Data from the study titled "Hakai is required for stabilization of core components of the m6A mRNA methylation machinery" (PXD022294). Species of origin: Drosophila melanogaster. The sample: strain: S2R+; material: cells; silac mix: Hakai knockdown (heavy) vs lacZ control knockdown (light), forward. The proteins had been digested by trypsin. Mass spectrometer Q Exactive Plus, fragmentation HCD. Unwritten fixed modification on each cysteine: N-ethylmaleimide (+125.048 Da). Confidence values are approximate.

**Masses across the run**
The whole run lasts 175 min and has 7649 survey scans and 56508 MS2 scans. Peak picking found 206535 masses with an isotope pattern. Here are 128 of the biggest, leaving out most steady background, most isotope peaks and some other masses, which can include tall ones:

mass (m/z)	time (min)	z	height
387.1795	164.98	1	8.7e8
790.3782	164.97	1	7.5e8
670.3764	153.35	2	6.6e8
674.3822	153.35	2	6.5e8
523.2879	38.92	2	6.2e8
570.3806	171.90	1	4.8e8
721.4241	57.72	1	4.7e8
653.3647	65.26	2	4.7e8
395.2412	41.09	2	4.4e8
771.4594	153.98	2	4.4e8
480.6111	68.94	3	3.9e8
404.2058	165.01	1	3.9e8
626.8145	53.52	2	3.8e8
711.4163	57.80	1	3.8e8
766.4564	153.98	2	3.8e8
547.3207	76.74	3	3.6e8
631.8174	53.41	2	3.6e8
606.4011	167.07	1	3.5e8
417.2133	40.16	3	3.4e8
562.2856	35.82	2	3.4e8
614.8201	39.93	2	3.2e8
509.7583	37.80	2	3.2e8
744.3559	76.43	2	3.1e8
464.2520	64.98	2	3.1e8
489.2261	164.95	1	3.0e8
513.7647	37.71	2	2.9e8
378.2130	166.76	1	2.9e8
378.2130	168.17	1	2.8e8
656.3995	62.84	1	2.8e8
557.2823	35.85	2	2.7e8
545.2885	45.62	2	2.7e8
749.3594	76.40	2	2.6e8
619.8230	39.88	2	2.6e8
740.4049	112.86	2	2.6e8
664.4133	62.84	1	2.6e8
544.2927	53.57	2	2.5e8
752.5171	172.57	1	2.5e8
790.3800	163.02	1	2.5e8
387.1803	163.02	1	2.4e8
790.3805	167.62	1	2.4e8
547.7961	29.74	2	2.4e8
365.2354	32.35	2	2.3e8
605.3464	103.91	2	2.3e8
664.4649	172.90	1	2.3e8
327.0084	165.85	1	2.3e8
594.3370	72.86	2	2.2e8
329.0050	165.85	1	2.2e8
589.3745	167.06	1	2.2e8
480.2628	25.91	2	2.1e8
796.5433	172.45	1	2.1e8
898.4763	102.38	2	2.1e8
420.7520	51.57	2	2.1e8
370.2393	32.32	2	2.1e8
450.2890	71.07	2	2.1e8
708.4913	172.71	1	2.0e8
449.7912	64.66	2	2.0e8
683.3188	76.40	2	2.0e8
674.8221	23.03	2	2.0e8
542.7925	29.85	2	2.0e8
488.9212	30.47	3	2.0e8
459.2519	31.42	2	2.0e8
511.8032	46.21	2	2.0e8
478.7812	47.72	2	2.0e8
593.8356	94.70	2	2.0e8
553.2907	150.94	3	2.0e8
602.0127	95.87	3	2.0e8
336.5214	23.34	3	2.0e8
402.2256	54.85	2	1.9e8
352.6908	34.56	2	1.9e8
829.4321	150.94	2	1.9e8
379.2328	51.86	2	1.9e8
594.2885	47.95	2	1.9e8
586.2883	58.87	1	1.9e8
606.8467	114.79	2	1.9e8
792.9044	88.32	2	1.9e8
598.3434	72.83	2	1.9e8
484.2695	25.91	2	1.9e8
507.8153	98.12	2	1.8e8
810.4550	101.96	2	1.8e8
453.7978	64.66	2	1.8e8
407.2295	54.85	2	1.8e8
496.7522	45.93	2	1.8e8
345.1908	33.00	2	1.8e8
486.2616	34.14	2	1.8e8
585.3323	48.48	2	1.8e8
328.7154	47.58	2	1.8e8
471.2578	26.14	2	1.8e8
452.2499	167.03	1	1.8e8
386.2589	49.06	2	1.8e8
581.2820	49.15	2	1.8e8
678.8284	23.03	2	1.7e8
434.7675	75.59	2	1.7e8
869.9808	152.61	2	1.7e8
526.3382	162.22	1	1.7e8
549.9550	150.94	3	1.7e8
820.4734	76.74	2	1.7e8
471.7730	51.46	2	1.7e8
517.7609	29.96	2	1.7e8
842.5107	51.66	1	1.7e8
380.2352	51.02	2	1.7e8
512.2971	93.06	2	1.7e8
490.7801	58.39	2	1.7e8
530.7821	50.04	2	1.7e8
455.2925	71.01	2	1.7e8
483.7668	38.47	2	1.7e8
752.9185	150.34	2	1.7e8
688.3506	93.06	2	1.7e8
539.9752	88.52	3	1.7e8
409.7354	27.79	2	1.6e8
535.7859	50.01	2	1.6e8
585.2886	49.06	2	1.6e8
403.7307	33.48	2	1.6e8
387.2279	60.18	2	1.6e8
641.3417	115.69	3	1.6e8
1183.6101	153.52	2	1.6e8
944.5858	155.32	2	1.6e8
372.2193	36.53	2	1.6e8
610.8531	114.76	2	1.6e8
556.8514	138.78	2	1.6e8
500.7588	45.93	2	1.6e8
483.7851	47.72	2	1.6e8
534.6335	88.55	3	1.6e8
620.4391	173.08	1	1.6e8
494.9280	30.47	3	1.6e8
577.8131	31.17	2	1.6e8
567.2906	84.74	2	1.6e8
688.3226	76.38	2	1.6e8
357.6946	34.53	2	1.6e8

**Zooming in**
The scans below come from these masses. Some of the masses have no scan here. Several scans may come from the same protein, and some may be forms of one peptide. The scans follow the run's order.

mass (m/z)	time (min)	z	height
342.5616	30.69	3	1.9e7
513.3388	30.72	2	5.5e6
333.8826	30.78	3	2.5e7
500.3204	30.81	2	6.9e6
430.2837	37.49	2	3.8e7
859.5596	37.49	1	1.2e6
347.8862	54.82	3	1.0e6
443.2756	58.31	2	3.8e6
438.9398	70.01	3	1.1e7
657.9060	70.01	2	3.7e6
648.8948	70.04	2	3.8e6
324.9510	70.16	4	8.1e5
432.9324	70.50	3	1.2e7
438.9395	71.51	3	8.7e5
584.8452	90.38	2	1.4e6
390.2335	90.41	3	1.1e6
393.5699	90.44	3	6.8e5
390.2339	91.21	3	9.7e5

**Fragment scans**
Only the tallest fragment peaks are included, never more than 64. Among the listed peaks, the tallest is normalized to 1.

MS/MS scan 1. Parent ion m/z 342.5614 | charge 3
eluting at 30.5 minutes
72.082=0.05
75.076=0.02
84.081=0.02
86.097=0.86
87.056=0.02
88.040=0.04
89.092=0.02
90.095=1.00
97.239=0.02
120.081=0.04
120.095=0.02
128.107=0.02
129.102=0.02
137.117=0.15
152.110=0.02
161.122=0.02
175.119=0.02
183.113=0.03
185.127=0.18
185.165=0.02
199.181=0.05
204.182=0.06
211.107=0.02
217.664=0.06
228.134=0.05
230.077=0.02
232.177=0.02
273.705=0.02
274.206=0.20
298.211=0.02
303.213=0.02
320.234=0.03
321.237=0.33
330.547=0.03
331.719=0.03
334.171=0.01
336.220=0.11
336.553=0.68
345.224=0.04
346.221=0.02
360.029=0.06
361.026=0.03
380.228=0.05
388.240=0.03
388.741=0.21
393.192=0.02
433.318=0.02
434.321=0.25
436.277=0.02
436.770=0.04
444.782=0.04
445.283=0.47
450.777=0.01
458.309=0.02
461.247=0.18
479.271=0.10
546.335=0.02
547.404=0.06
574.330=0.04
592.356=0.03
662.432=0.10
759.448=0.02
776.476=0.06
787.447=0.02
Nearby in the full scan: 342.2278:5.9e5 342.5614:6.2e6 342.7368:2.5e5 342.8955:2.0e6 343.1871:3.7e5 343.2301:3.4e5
Peak labels: {"185.127": "y1 +R[Label:13C(6)15N(4)]", "321.237": "y2 +K[Label:13C(6)15N(2)]", "161.122": "y2++", "434.321": "y3 +I", "217.664": "y3++", "547.404": "y4 +L", "274.206": "y4++", "662.432": "y5 +D", "331.719": "y5++", "776.476": "y6 +N", "388.741": "y6++", "445.283": "y7++ +L", "479.271": "b4", "592.356": "b5 +L", "759.448": "y6-NH3", "380.228": "y6-NH3++", "436.277": "y7-H2O++", "436.770": "y7-NH3++", "228.134": "internal LN", "230.077": "internal ND", "86.097": "imm(L/I)", "87.056": "imm(N)", "88.040": "imm(D)"}
Sequence: K[Label:13C(6)15N(2)]LNDLIK[Label:13C(6)15N(2)]R[Label:13C(6)15N(4)]
Confidence: high
Other possibilities: nothing close
From: AT21416p (Past1, Q8T8W3)

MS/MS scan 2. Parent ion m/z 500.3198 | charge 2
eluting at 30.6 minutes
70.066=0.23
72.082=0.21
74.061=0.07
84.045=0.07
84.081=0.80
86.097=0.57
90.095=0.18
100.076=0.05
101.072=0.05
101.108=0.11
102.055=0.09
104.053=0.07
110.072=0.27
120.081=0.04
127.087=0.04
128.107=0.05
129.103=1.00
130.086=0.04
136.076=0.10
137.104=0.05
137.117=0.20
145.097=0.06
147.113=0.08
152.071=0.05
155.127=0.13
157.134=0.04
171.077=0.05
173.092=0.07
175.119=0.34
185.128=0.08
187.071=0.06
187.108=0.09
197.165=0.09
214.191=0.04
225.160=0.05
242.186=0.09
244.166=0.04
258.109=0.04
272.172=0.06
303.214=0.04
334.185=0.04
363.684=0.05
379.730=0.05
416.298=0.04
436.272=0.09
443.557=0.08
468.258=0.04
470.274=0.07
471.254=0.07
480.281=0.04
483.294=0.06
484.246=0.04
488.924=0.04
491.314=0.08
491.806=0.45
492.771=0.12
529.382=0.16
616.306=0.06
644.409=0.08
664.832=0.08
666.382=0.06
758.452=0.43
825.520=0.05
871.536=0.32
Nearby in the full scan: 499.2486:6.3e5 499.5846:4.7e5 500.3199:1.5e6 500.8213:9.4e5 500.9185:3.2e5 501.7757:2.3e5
Peak labels: {"175.119": "y1 +R", "303.214": "y2 +K", "416.298": "y3 +I", "529.382": "y4 +L", "644.409": "y5 +D", "758.452": "y6 +N", "379.730": "y6++", "871.536": "y7 +L", "436.272": "y7++", "242.186": "b2 +KL", "471.254": "b4 +ND", "825.520": "b7 +LIK", "225.160": "b2-NH3", "101.108": "a1", "214.191": "a2", "491.314": "precursor-H2O++", "491.806": "precursor-NH3++", "84.081": "imm(K-NH3)", "86.097": "imm(L/I)"}
Sequence: KLNDLIKR
Confidence: high
Other possibilities: nothing close
From: AT21416p (Past1, Q8T8W3)

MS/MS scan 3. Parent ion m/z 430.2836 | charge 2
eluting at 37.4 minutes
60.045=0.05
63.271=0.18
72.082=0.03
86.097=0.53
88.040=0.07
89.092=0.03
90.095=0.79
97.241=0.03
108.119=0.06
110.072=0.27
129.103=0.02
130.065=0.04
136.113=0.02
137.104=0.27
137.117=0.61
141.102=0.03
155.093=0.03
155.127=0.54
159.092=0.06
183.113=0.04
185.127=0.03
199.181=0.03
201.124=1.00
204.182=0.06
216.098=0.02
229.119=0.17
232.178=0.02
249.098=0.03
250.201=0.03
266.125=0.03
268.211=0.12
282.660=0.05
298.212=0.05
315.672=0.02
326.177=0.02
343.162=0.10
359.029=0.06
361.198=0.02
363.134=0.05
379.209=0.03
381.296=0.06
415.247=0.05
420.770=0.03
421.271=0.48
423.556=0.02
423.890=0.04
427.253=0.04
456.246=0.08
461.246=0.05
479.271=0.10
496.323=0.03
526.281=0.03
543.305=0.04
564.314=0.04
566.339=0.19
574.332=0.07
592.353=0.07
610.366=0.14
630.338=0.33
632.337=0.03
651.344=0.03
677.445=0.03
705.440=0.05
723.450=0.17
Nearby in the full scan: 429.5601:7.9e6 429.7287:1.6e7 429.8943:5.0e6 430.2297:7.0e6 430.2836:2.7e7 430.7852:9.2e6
Relative to scan 1, this peptide measures about 166.11 Da lighter. Recurring here: scan 1's b4 and b5. Moved by the same mass: that scan's y2 to 155.127 (y1 here), y3 to 268.211 (y2 here), y4 to 381.296 (y3 here), y5 to 496.323 (y4 here), y6 to 610.366 (y5 here).
Peak labels: {"155.127": "y1 +K[Label:13C(6)15N(2)]", "268.211": "y2 +I", "381.296": "y3 +L", "496.323": "y4 +D", "610.366": "y5 +N", "723.450": "y6 +L", "250.201": "b2 +K[Label:13C(6)15N(2)]L", "479.271": "b4 +ND", "592.353": "b5 +L", "705.440": "b6 +I", "137.117": "y1-H2O", "677.445": "a6", "343.162": "internal LND", "456.246": "internal LNDL", "86.097": "imm(L/I)", "88.040": "imm(D)"}
Sequence: K[Label:13C(6)15N(2)]LNDLIK[Label:13C(6)15N(2)]
Confidence: high
Other possibilities: nothing close
From: AT21416p (Past1, Q8T8W3)

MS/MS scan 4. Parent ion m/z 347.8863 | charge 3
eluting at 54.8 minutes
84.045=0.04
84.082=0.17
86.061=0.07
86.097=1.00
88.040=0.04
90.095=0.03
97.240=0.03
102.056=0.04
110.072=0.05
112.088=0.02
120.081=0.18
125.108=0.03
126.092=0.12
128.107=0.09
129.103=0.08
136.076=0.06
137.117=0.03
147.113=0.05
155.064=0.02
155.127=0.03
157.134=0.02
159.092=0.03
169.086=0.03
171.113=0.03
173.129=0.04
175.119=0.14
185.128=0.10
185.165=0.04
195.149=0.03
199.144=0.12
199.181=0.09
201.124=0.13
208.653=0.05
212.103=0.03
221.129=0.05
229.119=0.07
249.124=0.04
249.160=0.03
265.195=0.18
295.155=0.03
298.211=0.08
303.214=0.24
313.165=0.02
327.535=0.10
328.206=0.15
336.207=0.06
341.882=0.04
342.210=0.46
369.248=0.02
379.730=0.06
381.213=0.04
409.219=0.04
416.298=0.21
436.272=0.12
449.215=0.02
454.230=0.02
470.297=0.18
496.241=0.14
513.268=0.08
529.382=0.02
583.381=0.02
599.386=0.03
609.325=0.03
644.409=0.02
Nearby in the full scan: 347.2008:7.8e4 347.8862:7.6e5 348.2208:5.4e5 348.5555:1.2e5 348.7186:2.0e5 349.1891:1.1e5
Against scan 2, this peptide measures about 42.01 Da heavier. Shared peaks include scan 2's y1, y2, y3, y4, y5, y6++ and y7++. Shifted by that mass: that scan's b4 to 513.268.
Peak labels: {"175.119": "y1 +R", "303.214": "y2 +K", "416.298": "y3 +I", "208.653": "y3++", "529.382": "y4 +L", "265.195": "y4++", "644.409": "y5 +D", "379.730": "y6++ +N", "436.272": "y7++ +L", "171.113": "b1 +[Acetyl]-K", "86.061": "b1++", "513.268": "b4 +LND", "381.213": "b3-NH3", "496.241": "b4-NH3", "609.325": "b5-NH3", "341.882": "precursor-H2O+++", "342.210": "precursor-NH3+++", "201.124": "internal DL-CO", "229.119": "internal DL", "470.297": "internal DLIK", "84.082": "imm(K-NH3)", "86.097": "imm(L/I)", "88.040": "imm(D)", "112.088": "imm(R-NH3)"}
Sequence: [Acetyl]-KLNDLIKR
Confidence: fairly high
Other possibilities: nothing close
From: AT21416p (Past1, Q8T8W3)

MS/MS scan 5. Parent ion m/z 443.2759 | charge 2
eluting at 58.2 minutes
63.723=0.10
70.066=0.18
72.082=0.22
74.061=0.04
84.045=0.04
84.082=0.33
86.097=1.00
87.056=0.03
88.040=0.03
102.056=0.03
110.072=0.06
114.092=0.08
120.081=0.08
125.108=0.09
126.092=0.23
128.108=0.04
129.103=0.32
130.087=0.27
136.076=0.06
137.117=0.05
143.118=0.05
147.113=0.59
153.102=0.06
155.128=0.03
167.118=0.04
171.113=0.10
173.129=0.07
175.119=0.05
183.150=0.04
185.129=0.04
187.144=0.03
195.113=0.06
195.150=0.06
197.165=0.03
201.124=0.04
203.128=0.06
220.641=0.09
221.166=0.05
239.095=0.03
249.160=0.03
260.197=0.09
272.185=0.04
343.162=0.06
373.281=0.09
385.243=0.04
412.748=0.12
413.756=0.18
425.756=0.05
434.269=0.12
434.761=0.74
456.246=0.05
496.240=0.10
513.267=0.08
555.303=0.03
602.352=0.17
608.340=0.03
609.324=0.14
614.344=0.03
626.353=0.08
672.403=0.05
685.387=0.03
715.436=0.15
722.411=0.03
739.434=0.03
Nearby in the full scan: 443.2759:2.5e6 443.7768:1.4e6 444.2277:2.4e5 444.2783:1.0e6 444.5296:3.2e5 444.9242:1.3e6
Relative to scan 4, the neutral mass is about 156.10 Da lighter. Recurring here: that scan's b1 and b4. Moved by the same mass: scan 4's y2 to 147.113 (y1 here), y3 to 260.197 (y2 here), y4 to 373.281 (y3 here).
Peak labels: {"147.113": "y1 +K", "260.197": "y2 +I", "373.281": "y3 +L", "602.352": "y5 +ND", "715.436": "y6 +L", "171.113": "b1 +[Acetyl]-K", "513.267": "b4 +LND", "626.353": "b5 +L", "739.434": "b6 +I", "129.103": "y1-H2O", "130.087": "y1-NH3", "496.240": "b4-NH3", "608.340": "b5-H2O", "609.324": "b5-NH3", "722.411": "b6-NH3", "143.118": "a1", "434.269": "precursor-H2O++", "434.761": "precursor-NH3++", "343.162": "internal LND", "456.246": "internal LNDL", "84.082": "imm(K-NH3)", "86.097": "imm(L/I)", "87.056": "imm(N)", "88.040": "imm(D)"}
Sequence: [Acetyl]-KLNDLIK
Confidence: fairly high
Other possibilities: nothing close
From: AT21416p (Past1, Q8T8W3)

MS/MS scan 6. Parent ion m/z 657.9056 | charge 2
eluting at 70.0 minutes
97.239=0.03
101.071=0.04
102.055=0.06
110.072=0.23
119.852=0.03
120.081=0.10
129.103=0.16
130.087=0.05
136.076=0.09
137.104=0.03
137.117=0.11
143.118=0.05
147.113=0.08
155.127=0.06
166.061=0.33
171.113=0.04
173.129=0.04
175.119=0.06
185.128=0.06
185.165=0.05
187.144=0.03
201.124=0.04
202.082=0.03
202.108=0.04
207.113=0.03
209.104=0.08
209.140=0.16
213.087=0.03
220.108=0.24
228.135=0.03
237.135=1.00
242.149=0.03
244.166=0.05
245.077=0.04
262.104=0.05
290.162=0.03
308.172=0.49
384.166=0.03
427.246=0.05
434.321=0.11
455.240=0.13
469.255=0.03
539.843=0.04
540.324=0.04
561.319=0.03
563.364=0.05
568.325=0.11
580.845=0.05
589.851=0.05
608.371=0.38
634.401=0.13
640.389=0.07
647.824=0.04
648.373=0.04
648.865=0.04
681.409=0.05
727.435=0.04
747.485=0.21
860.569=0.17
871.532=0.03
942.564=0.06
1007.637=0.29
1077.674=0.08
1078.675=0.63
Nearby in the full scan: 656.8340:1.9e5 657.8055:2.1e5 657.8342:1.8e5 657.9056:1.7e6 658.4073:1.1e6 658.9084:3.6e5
Peak labels: {"155.127": "y1 +K[Label:13C(6)15N(2)]", "434.321": "y3 +LR[Label:13C(6)15N(4)]", "563.364": "y4 +E", "634.401": "y5 +A", "747.485": "y6 +I", "860.569": "y7 +I", "1007.637": "y8 +F", "1078.675": "y9 +A", "539.843": "y9++", "608.371": "y10++ +H", "237.135": "b2 +VH", "308.172": "b3 +A", "455.240": "b4 +F", "568.325": "b5 +I", "681.409": "b6 +I", "580.845": "b10++", "137.117": "y1-H2O", "290.162": "b3-H2O", "209.140": "a2", "427.246": "a4", "185.128": "internal IA", "209.104": "internal HA", "469.255": "internal HAFI", "102.055": "imm(E)", "110.072": "imm(H)", "120.081": "imm(F)"}
Sequence: VHAFIIAELR[Label:13C(6)15N(4)]K[Label:13C(6)15N(2)]
Confidence: high
Other possibilities: nothing close
From: AT21416p (Past1, Q8T8W3)

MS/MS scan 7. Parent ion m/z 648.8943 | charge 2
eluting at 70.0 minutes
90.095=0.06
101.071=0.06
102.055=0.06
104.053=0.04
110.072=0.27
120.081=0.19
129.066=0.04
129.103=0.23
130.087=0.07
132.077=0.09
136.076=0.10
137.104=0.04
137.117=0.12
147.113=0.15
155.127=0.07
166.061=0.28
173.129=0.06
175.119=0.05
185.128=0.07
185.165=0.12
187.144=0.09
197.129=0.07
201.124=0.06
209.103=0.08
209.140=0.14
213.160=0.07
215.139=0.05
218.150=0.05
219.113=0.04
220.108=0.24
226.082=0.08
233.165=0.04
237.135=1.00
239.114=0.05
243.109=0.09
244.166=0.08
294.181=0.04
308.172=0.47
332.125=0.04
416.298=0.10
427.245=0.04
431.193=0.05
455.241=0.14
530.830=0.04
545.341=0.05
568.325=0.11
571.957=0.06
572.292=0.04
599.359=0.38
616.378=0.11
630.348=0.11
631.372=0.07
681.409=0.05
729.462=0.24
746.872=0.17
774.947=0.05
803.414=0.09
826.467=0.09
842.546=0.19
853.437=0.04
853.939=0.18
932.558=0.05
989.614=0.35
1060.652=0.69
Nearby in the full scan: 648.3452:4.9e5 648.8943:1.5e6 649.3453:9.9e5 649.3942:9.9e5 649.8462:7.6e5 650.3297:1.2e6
Compared with scan 6, the neutral mass is about 18.02 Da lighter. The peaks in common include scan 6's b2, b3, b4, b5 and b6. Shifted by that mass: scan 6's y3 to 416.298, y4 to 545.341, y5 to 616.378, y6 to 729.462, y7 to 842.546.
Peak labels: {"147.113": "y1 +K", "416.298": "y3 +LR", "545.341": "y4 +E", "616.378": "y5 +A", "729.462": "y6 +I", "842.546": "y7 +I", "989.614": "y8 +F", "1060.652": "y9 +A", "530.830": "y9++", "599.359": "y10++ +H", "237.135": "b2 +VH", "308.172": "b3 +A", "455.241": "b4 +F", "568.325": "b5 +I", "681.409": "b6 +I", "129.103": "y1-H2O", "130.087": "y1-NH3", "209.140": "a2", "427.245": "a4", "185.128": "internal IA", "209.103": "internal HA", "219.113": "internal AF", "102.055": "imm(E)", "110.072": "imm(H)", "120.081": "imm(F)"}
Sequence: VHAFIIAELRK
Confidence: high
Other possibilities: nothing close
From: AT21416p (Past1, Q8T8W3)

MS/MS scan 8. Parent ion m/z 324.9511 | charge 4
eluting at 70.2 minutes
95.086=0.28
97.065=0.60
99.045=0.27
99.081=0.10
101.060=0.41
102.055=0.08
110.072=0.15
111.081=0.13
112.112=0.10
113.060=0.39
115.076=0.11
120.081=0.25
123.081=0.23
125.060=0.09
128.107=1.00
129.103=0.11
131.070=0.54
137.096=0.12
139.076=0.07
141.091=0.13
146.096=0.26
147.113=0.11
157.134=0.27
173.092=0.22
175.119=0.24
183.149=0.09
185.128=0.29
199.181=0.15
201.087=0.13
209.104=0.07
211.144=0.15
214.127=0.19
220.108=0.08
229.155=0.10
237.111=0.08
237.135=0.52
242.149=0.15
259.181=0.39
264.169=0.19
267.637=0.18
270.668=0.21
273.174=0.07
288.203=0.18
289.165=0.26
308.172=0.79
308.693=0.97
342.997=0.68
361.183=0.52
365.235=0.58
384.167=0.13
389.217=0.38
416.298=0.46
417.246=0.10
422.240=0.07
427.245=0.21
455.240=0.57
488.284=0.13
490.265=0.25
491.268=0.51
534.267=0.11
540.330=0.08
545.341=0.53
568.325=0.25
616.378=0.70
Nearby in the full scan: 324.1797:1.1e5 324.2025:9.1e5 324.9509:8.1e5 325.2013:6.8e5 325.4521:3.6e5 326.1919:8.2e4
Same neutral mass as scan 7, at another charge and at about the same time. Recurring here: that scan's b2, b3, b4, b5, y1, y3, y4 and y5.
Peak labels: {"147.113": "y1 +K", "416.298": "y3 +LR", "545.341": "y4 +E", "273.174": "y4++", "616.378": "y5 +A", "308.693": "y5++", "365.235": "y6++ +I", "237.135": "b2 +VH", "308.172": "b3 +A", "455.240": "b4 +F", "568.325": "b5 +I", "129.103": "y1-H2O", "264.169": "y4-H2O++", "427.245": "a4", "540.330": "a5", "102.055": "imm(E)", "110.072": "imm(H)", "120.081": "imm(F)"}
Sequence: VHAFIIAELRK
Confidence: high
Other possibilities: nothing close
From: AT21416p (Past1, Q8T8W3)

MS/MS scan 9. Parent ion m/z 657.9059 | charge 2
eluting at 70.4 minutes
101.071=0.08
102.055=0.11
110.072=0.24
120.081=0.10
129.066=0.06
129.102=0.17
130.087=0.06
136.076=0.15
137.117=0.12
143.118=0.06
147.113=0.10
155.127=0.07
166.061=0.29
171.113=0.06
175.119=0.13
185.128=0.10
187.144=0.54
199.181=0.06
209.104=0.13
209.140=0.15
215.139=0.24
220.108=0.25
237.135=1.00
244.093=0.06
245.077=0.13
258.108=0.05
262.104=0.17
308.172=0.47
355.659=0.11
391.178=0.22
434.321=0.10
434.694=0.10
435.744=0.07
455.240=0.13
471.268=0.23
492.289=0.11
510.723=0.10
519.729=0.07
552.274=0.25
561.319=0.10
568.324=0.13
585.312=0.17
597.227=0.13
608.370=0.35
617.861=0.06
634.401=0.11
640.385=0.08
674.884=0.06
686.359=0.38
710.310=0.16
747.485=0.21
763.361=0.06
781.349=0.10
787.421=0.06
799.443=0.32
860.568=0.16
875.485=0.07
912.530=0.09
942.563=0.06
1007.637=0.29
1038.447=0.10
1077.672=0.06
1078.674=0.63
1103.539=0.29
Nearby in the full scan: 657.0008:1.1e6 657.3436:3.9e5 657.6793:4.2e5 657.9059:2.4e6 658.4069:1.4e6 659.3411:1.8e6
The same precursor as scan 6 and at about the same time. Shared peaks include that scan's y1, y3, y5, y6, y7, y8, y9 and y10++.
Peak labels: {"155.127": "y1 +K[Label:13C(6)15N(2)]", "434.321": "y3 +LR[Label:13C(6)15N(4)]", "634.401": "y5 +AE", "747.485": "y6 +I", "860.568": "y7 +I", "1007.637": "y8 +F", "1078.674": "y9 +A", "608.370": "y10++ +H", "237.135": "b2 +VH", "308.172": "b3 +A", "455.240": "b4 +F", "568.324": "b5 +I", "137.117": "y1-H2O", "209.140": "a2", "102.055": "imm(E)", "110.072": "imm(H)", "120.081": "imm(F)"}
Sequence: VHAFIIAELR[Label:13C(6)15N(4)]K[Label:13C(6)15N(2)]
Confidence: high
Other possibilities: nothing close
From: AT21416p (Past1, Q8T8W3)

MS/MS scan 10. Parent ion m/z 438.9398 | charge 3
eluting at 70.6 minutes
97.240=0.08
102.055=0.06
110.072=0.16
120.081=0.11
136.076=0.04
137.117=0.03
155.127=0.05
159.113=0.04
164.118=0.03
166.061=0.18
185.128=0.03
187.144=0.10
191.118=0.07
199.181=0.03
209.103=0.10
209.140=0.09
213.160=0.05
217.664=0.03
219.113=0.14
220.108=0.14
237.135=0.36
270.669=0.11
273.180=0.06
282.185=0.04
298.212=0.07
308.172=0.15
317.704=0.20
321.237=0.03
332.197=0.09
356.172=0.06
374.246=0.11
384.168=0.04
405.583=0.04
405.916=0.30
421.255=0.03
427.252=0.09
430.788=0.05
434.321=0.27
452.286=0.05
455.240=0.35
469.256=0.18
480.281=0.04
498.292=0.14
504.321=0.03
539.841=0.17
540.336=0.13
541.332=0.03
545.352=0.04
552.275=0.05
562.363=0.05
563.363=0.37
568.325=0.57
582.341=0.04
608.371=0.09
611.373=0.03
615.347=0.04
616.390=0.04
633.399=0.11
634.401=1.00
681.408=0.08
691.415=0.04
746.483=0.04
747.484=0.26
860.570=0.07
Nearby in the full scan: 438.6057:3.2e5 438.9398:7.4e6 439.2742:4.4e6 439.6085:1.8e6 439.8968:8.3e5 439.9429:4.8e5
The same neutral mass as scan 9, at another charge and at about the same time. The peaks in common include scan 9's b4, b5, y1, y3, y5, y6, y7 and y10++.
Peak labels: {"155.127": "y1 +K[Label:13C(6)15N(2)]", "321.237": "y2 +R[Label:13C(6)15N(4)]", "434.321": "y3 +L", "217.664": "y3++", "563.363": "y4 +E", "282.185": "y4++", "634.401": "y5 +A", "317.704": "y5++", "747.484": "y6 +I", "374.246": "y6++", "860.570": "y7 +I", "430.788": "y7++", "504.321": "y8++ +F", "539.841": "y9++ +A", "608.371": "y10++ +H", "405.916": "y10+++", "237.135": "b2 +VH", "308.172": "b3 +A", "455.240": "b4 +F", "568.325": "b5 +I", "681.408": "b6 +I", "137.117": "y1-H2O", "545.352": "y4-H2O", "273.180": "y4-H2O++", "616.390": "y5-H2O", "209.140": "a2", "185.128": "internal IA", "191.118": "internal AF-CO", "209.103": "internal HA", "219.113": "internal AF", "298.212": "internal IIA", "332.197": "internal AFI", "356.172": "internal HAF", "427.252": "internal IIAE", "469.256": "internal HAFI", "480.281": "internal AELR[Label:13C(6)15N(4)]", "102.055": "imm(E)", "110.072": "imm(H)", "120.081": "imm(F)"}
Sequence: VHAFIIAELR[Label:13C(6)15N(4)]K[Label:13C(6)15N(2)]
Confidence: high
Other possibilities: nothing close
From: AT21416p (Past1, Q8T8W3)

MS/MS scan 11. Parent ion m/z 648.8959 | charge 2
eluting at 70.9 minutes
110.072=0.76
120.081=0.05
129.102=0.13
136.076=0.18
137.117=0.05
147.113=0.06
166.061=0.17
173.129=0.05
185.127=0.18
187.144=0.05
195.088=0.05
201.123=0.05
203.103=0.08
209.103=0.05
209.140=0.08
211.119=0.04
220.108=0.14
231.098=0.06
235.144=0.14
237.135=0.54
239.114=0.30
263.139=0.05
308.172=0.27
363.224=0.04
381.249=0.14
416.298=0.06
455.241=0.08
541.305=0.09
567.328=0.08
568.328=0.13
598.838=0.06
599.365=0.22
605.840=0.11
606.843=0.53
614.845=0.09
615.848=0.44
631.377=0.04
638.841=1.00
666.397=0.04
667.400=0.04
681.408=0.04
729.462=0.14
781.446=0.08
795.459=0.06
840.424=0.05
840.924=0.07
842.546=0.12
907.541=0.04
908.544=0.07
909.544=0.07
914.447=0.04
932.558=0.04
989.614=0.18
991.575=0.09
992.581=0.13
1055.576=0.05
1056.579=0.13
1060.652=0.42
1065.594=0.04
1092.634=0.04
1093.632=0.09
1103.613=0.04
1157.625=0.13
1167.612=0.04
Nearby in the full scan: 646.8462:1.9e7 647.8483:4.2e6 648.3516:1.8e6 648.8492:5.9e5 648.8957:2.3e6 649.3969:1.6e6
Same neutral mass as scan 8, at another charge. Recurring here: scan 8's b2, b3, b4, b5, y1 and y3.
Peak labels: {"147.113": "y1 +K", "416.298": "y3 +LR", "729.462": "y6 +IAE", "842.546": "y7 +I", "989.614": "y8 +F", "1060.652": "y9 +A", "599.365": "y10++ +H", "237.135": "b2 +VH", "308.172": "b3 +A", "455.241": "b4 +F", "568.328": "b5 +I", "681.408": "b6 +I", "129.102": "y1-H2O", "567.328": "b10-NH3++", "209.140": "a2", "110.072": "imm(H)", "120.081": "imm(F)"}
Sequence: VHAFIIAELRK
Confidence: high
Other possibilities: nothing close
From: AT21416p (Past1, Q8T8W3)

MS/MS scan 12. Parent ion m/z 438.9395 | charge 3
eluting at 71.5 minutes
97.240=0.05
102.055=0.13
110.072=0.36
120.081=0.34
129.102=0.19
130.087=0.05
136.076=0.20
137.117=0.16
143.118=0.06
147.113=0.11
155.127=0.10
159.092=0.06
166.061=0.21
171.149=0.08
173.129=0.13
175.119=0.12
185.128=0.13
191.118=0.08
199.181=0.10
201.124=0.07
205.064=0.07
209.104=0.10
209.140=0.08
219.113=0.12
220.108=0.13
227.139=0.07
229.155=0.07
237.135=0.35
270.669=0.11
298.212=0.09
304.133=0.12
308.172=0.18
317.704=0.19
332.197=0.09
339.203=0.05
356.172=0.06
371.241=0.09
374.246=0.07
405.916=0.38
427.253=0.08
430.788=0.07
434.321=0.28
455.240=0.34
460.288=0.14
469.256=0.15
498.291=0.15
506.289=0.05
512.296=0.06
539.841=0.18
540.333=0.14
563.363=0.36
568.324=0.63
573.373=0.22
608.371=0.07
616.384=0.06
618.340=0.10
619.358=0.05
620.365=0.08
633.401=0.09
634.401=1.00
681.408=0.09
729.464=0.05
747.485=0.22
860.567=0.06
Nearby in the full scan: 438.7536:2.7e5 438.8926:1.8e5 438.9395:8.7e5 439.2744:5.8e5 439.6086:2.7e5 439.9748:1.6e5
Same neutral mass as scan 6, at another charge, but 2 min later. The peaks in common include scan 6's y1, y3, y4, y5, y6, y7, y9++ and y10++.
Peak labels: {"155.127": "y1 +K[Label:13C(6)15N(2)]", "434.321": "y3 +LR[Label:13C(6)15N(4)]", "563.363": "y4 +E", "634.401": "y5 +A", "317.704": "y5++", "747.485": "y6 +I", "374.246": "y6++", "860.567": "y7 +I", "430.788": "y7++", "539.841": "y9++ +AF", "608.371": "y10++ +H", "405.916": "y10+++", "237.135": "b2 +VH", "308.172": "b3 +A", "455.240": "b4 +F", "568.324": "b5 +I", "681.408": "b6 +I", "137.117": "y1-H2O", "616.384": "y5-H2O", "209.140": "a2", "540.333": "a5", "185.128": "internal IA", "191.118": "internal AF-CO", "209.104": "internal HA", "219.113": "internal AF", "298.212": "internal IIA", "332.197": "internal AFI", "356.172": "internal HAF", "427.253": "internal IIAE", "469.256": "internal HAFI", "102.055": "imm(E)", "110.072": "imm(H)", "120.081": "imm(F)"}
Sequence: VHAFIIAELR[Label:13C(6)15N(4)]K[Label:13C(6)15N(2)]
Confidence: high
Other possibilities: nothing close
From: AT21416p (Past1, Q8T8W3)

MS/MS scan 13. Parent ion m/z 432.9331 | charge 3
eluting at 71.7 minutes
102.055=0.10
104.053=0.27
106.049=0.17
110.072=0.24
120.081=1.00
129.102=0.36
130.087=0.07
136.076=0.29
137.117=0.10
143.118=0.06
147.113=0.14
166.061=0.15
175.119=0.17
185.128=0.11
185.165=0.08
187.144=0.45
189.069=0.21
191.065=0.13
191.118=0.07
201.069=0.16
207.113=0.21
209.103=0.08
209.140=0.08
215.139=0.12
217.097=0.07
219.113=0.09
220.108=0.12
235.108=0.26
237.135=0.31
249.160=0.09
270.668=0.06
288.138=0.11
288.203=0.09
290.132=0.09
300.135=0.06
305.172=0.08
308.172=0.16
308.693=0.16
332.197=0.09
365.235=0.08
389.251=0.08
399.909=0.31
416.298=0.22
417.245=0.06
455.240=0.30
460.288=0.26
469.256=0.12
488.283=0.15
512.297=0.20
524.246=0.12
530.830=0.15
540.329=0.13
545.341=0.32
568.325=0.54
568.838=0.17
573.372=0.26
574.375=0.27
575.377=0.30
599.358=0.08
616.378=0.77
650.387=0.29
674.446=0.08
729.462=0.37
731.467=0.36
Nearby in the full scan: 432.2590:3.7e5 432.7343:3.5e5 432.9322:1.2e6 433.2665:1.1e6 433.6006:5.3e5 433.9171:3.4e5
The same neutral mass as scan 11, at another charge. Shared peaks include scan 11's b2, b3, b4, b5, y1, y3, y6 and y10++.
Peak labels: {"147.113": "y1 +K", "416.298": "y3 +LR", "545.341": "y4 +E", "616.378": "y5 +A", "308.693": "y5++", "729.462": "y6 +I", "365.235": "y6++", "530.830": "y9++ +AFI", "599.358": "y10++ +H", "399.909": "y10+++", "237.135": "b2 +VH", "308.172": "b3 +A", "455.240": "b4 +F", "568.325": "b5 +I", "129.102": "y1-H2O", "130.087": "y1-NH3", "209.140": "a2", "540.329": "a5", "185.128": "internal IA", "191.118": "internal AF-CO", "209.103": "internal HA", "219.113": "internal AF", "332.197": "internal AFI", "469.256": "internal HAFI", "102.055": "imm(E)", "110.072": "imm(H)", "120.081": "imm(F)"}
Sequence: VHAFIIAELRK
Confidence: high
Other possibilities: nothing close
From: AT21416p (Past1, Q8T8W3)

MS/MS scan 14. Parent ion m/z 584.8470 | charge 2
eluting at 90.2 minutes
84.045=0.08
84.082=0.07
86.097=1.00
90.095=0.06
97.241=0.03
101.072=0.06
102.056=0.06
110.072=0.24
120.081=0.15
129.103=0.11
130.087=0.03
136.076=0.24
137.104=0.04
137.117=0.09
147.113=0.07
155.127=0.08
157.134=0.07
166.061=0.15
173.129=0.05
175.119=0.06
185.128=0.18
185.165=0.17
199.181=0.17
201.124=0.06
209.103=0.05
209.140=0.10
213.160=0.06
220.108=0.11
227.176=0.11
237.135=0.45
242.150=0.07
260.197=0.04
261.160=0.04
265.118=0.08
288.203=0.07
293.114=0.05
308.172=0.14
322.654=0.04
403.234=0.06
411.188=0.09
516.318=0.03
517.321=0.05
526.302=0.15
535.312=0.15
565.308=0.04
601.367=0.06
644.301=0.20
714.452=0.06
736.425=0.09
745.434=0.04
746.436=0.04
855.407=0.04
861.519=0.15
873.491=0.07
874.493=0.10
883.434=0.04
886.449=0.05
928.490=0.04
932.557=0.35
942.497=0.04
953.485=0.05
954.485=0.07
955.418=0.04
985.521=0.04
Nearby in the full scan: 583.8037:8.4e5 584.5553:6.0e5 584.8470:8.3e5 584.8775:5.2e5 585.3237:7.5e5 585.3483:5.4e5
Relative to scan 7, the neutral mass is about 128.09 Da lighter. The peaks in common include scan 7's b2 and b3. Moved by the same mass: scan 7's y3 to 288.203 (y2 here), y6 to 601.367 (y5 here), y7 to 714.452 (y6 here), y8 to 861.519 (y7 here), y9 to 932.557 (y8 here).
Peak labels: {"175.119": "y1 +R", "288.203": "y2 +L", "601.367": "y5 +IAE", "714.452": "y6 +I", "861.519": "y7 +F", "932.557": "y8 +A", "535.312": "y9++ +H", "237.135": "b2 +VH", "308.172": "b3 +A", "526.302": "y9-H2O++", "209.140": "a2", "157.134": "internal IA-CO", "185.128": "internal IA", "199.181": "internal II-CO", "209.103": "internal HA", "227.176": "internal II", "261.160": "internal FI", "84.045": "imm(E-H2O)", "86.097": "imm(L/I)", "102.056": "imm(E)", "110.072": "imm(H)", "120.081": "imm(F)"}
Sequence: VHAFIIAELR
Confidence: high
Other possibilities: nothing close
From: AT21416p (Past1, Q8T8W3)

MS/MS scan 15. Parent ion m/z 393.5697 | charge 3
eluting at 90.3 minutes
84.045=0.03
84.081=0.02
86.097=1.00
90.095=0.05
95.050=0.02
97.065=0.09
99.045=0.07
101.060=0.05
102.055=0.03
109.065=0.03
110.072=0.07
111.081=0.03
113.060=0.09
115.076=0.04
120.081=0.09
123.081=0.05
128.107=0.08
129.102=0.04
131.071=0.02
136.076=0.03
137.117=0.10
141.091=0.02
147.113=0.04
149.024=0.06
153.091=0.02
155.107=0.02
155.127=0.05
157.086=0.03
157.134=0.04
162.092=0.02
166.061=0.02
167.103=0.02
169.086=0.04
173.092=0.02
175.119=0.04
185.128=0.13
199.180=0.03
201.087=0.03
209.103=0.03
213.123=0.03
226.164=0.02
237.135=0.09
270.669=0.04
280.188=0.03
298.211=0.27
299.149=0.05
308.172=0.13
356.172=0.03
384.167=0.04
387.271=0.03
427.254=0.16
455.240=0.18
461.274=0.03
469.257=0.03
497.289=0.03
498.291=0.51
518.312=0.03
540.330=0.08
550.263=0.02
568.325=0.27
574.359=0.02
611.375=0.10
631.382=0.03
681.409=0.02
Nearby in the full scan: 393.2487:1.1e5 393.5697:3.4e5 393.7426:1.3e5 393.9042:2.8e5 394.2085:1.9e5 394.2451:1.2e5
Relative to scan 14, this peptide measures about 10.01 Da heavier. The peaks in common include scan 14's b2 and b3. Moved by the same mass: that scan's y1 to 185.128, y2 to 298.211, y5 to 611.375.
Peak labels: {"185.128": "y1 +R[Label:13C(6)15N(4)]", "298.211": "y2 +L", "427.254": "y3 +E", "498.291": "y4 +A", "611.375": "y5 +I", "237.135": "b2 +VH", "308.172": "b3 +A", "455.240": "b4 +F", "568.325": "b5 +I", "681.409": "b6 +I", "540.330": "a5", "173.092": "internal AE-CO", "201.087": "internal AE", "209.103": "internal HA", "356.172": "internal HAF", "469.257": "internal HAFI", "84.045": "imm(E-H2O)", "86.097": "imm(L/I)", "102.055": "imm(E)", "110.072": "imm(H)", "120.081": "imm(F)"}
Sequence: VHAFIIAELR[Label:13C(6)15N(4)]
Confidence: high
Other possibilities: nothing close
From: AT21416p (Past1, Q8T8W3)

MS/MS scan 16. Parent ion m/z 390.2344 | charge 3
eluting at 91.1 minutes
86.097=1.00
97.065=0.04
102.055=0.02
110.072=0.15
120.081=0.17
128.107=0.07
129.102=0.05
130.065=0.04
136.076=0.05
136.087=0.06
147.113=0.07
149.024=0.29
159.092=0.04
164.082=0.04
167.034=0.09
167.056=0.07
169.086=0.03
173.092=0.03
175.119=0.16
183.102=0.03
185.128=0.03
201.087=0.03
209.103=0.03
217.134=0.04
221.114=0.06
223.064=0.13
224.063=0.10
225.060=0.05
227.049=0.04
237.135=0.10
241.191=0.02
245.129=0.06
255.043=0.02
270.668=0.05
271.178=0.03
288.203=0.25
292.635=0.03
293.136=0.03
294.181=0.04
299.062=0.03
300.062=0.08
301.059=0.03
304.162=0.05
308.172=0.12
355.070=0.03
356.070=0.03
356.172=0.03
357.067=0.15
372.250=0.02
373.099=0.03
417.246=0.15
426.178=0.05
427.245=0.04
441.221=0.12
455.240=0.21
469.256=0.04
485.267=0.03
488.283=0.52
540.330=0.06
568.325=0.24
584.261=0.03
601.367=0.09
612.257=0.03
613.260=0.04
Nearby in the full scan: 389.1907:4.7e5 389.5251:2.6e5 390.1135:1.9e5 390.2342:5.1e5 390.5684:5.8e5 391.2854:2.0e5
Same neutral mass as scan 14, in a different charge state. The peaks in common include that scan's b2, b3, y1, y2 and y5.
Peak labels: {"175.119": "y1 +R", "288.203": "y2 +L", "417.246": "y3 +E", "488.283": "y4 +A", "601.367": "y5 +I", "237.135": "b2 +VH", "308.172": "b3 +A", "455.240": "b4 +F", "568.325": "b5 +I", "271.178": "y2-NH3", "427.245": "a4", "540.330": "a5", "173.092": "internal AE-CO", "185.128": "internal IA", "201.087": "internal AE", "209.103": "internal HA", "356.172": "internal HAF", "469.256": "internal HAFI", "86.097": "imm(L/I)", "102.055": "imm(E)", "110.072": "imm(H)", "120.081": "imm(F)"}
Sequence: VHAFIIAELR
Confidence: high
Other possibilities: nothing close
From: AT21416p (Past1, Q8T8W3)

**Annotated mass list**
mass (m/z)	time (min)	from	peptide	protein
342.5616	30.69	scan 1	K[Label:13C(6)15N(2)]LNDLIK[Label:13C(6)15N(2)]R[Label:13C(6)15N(4)]	Past1
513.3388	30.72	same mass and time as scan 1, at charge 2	K[Label:13C(6)15N(2)]LNDLIK[Label:13C(6)15N(2)]R[Label:13C(6)15N(4)]	Past1
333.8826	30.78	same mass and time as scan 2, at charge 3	KLNDLIKR	Past1
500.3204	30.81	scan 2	KLNDLIKR	Past1
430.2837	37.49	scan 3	K[Label:13C(6)15N(2)]LNDLIK[Label:13C(6)15N(2)]	Past1
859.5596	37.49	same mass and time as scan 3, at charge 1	K[Label:13C(6)15N(2)]LNDLIK[Label:13C(6)15N(2)]	Past1
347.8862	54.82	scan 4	[Acetyl]-KLNDLIKR	Past1
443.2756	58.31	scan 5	[Acetyl]-KLNDLIK	Past1
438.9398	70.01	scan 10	VHAFIIAELR[Label:13C(6)15N(4)]K[Label:13C(6)15N(2)]	Past1
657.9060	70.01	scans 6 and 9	VHAFIIAELR[Label:13C(6)15N(4)]K[Label:13C(6)15N(2)]	Past1
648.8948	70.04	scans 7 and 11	VHAFIIAELRK	Past1
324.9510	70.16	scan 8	VHAFIIAELRK	Past1
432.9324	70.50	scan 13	VHAFIIAELRK	Past1
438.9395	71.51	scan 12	VHAFIIAELR[Label:13C(6)15N(4)]K[Label:13C(6)15N(2)]	Past1
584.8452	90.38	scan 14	VHAFIIAELR	Past1
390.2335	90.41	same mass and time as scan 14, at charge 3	VHAFIIAELR	Past1
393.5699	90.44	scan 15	VHAFIIAELR[Label:13C(6)15N(4)]	Past1
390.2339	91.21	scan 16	VHAFIIAELR	Past1

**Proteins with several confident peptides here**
- Scans 1, 2, 3, 4, 5, 6, 7, 8, 9, 10, 11, 12, 13, 14, 15 and 16: 4 peptides of AT21416p (Past1, Q8T8W3). These scans cover residues 296-303 and 309-319 of its 540 residues.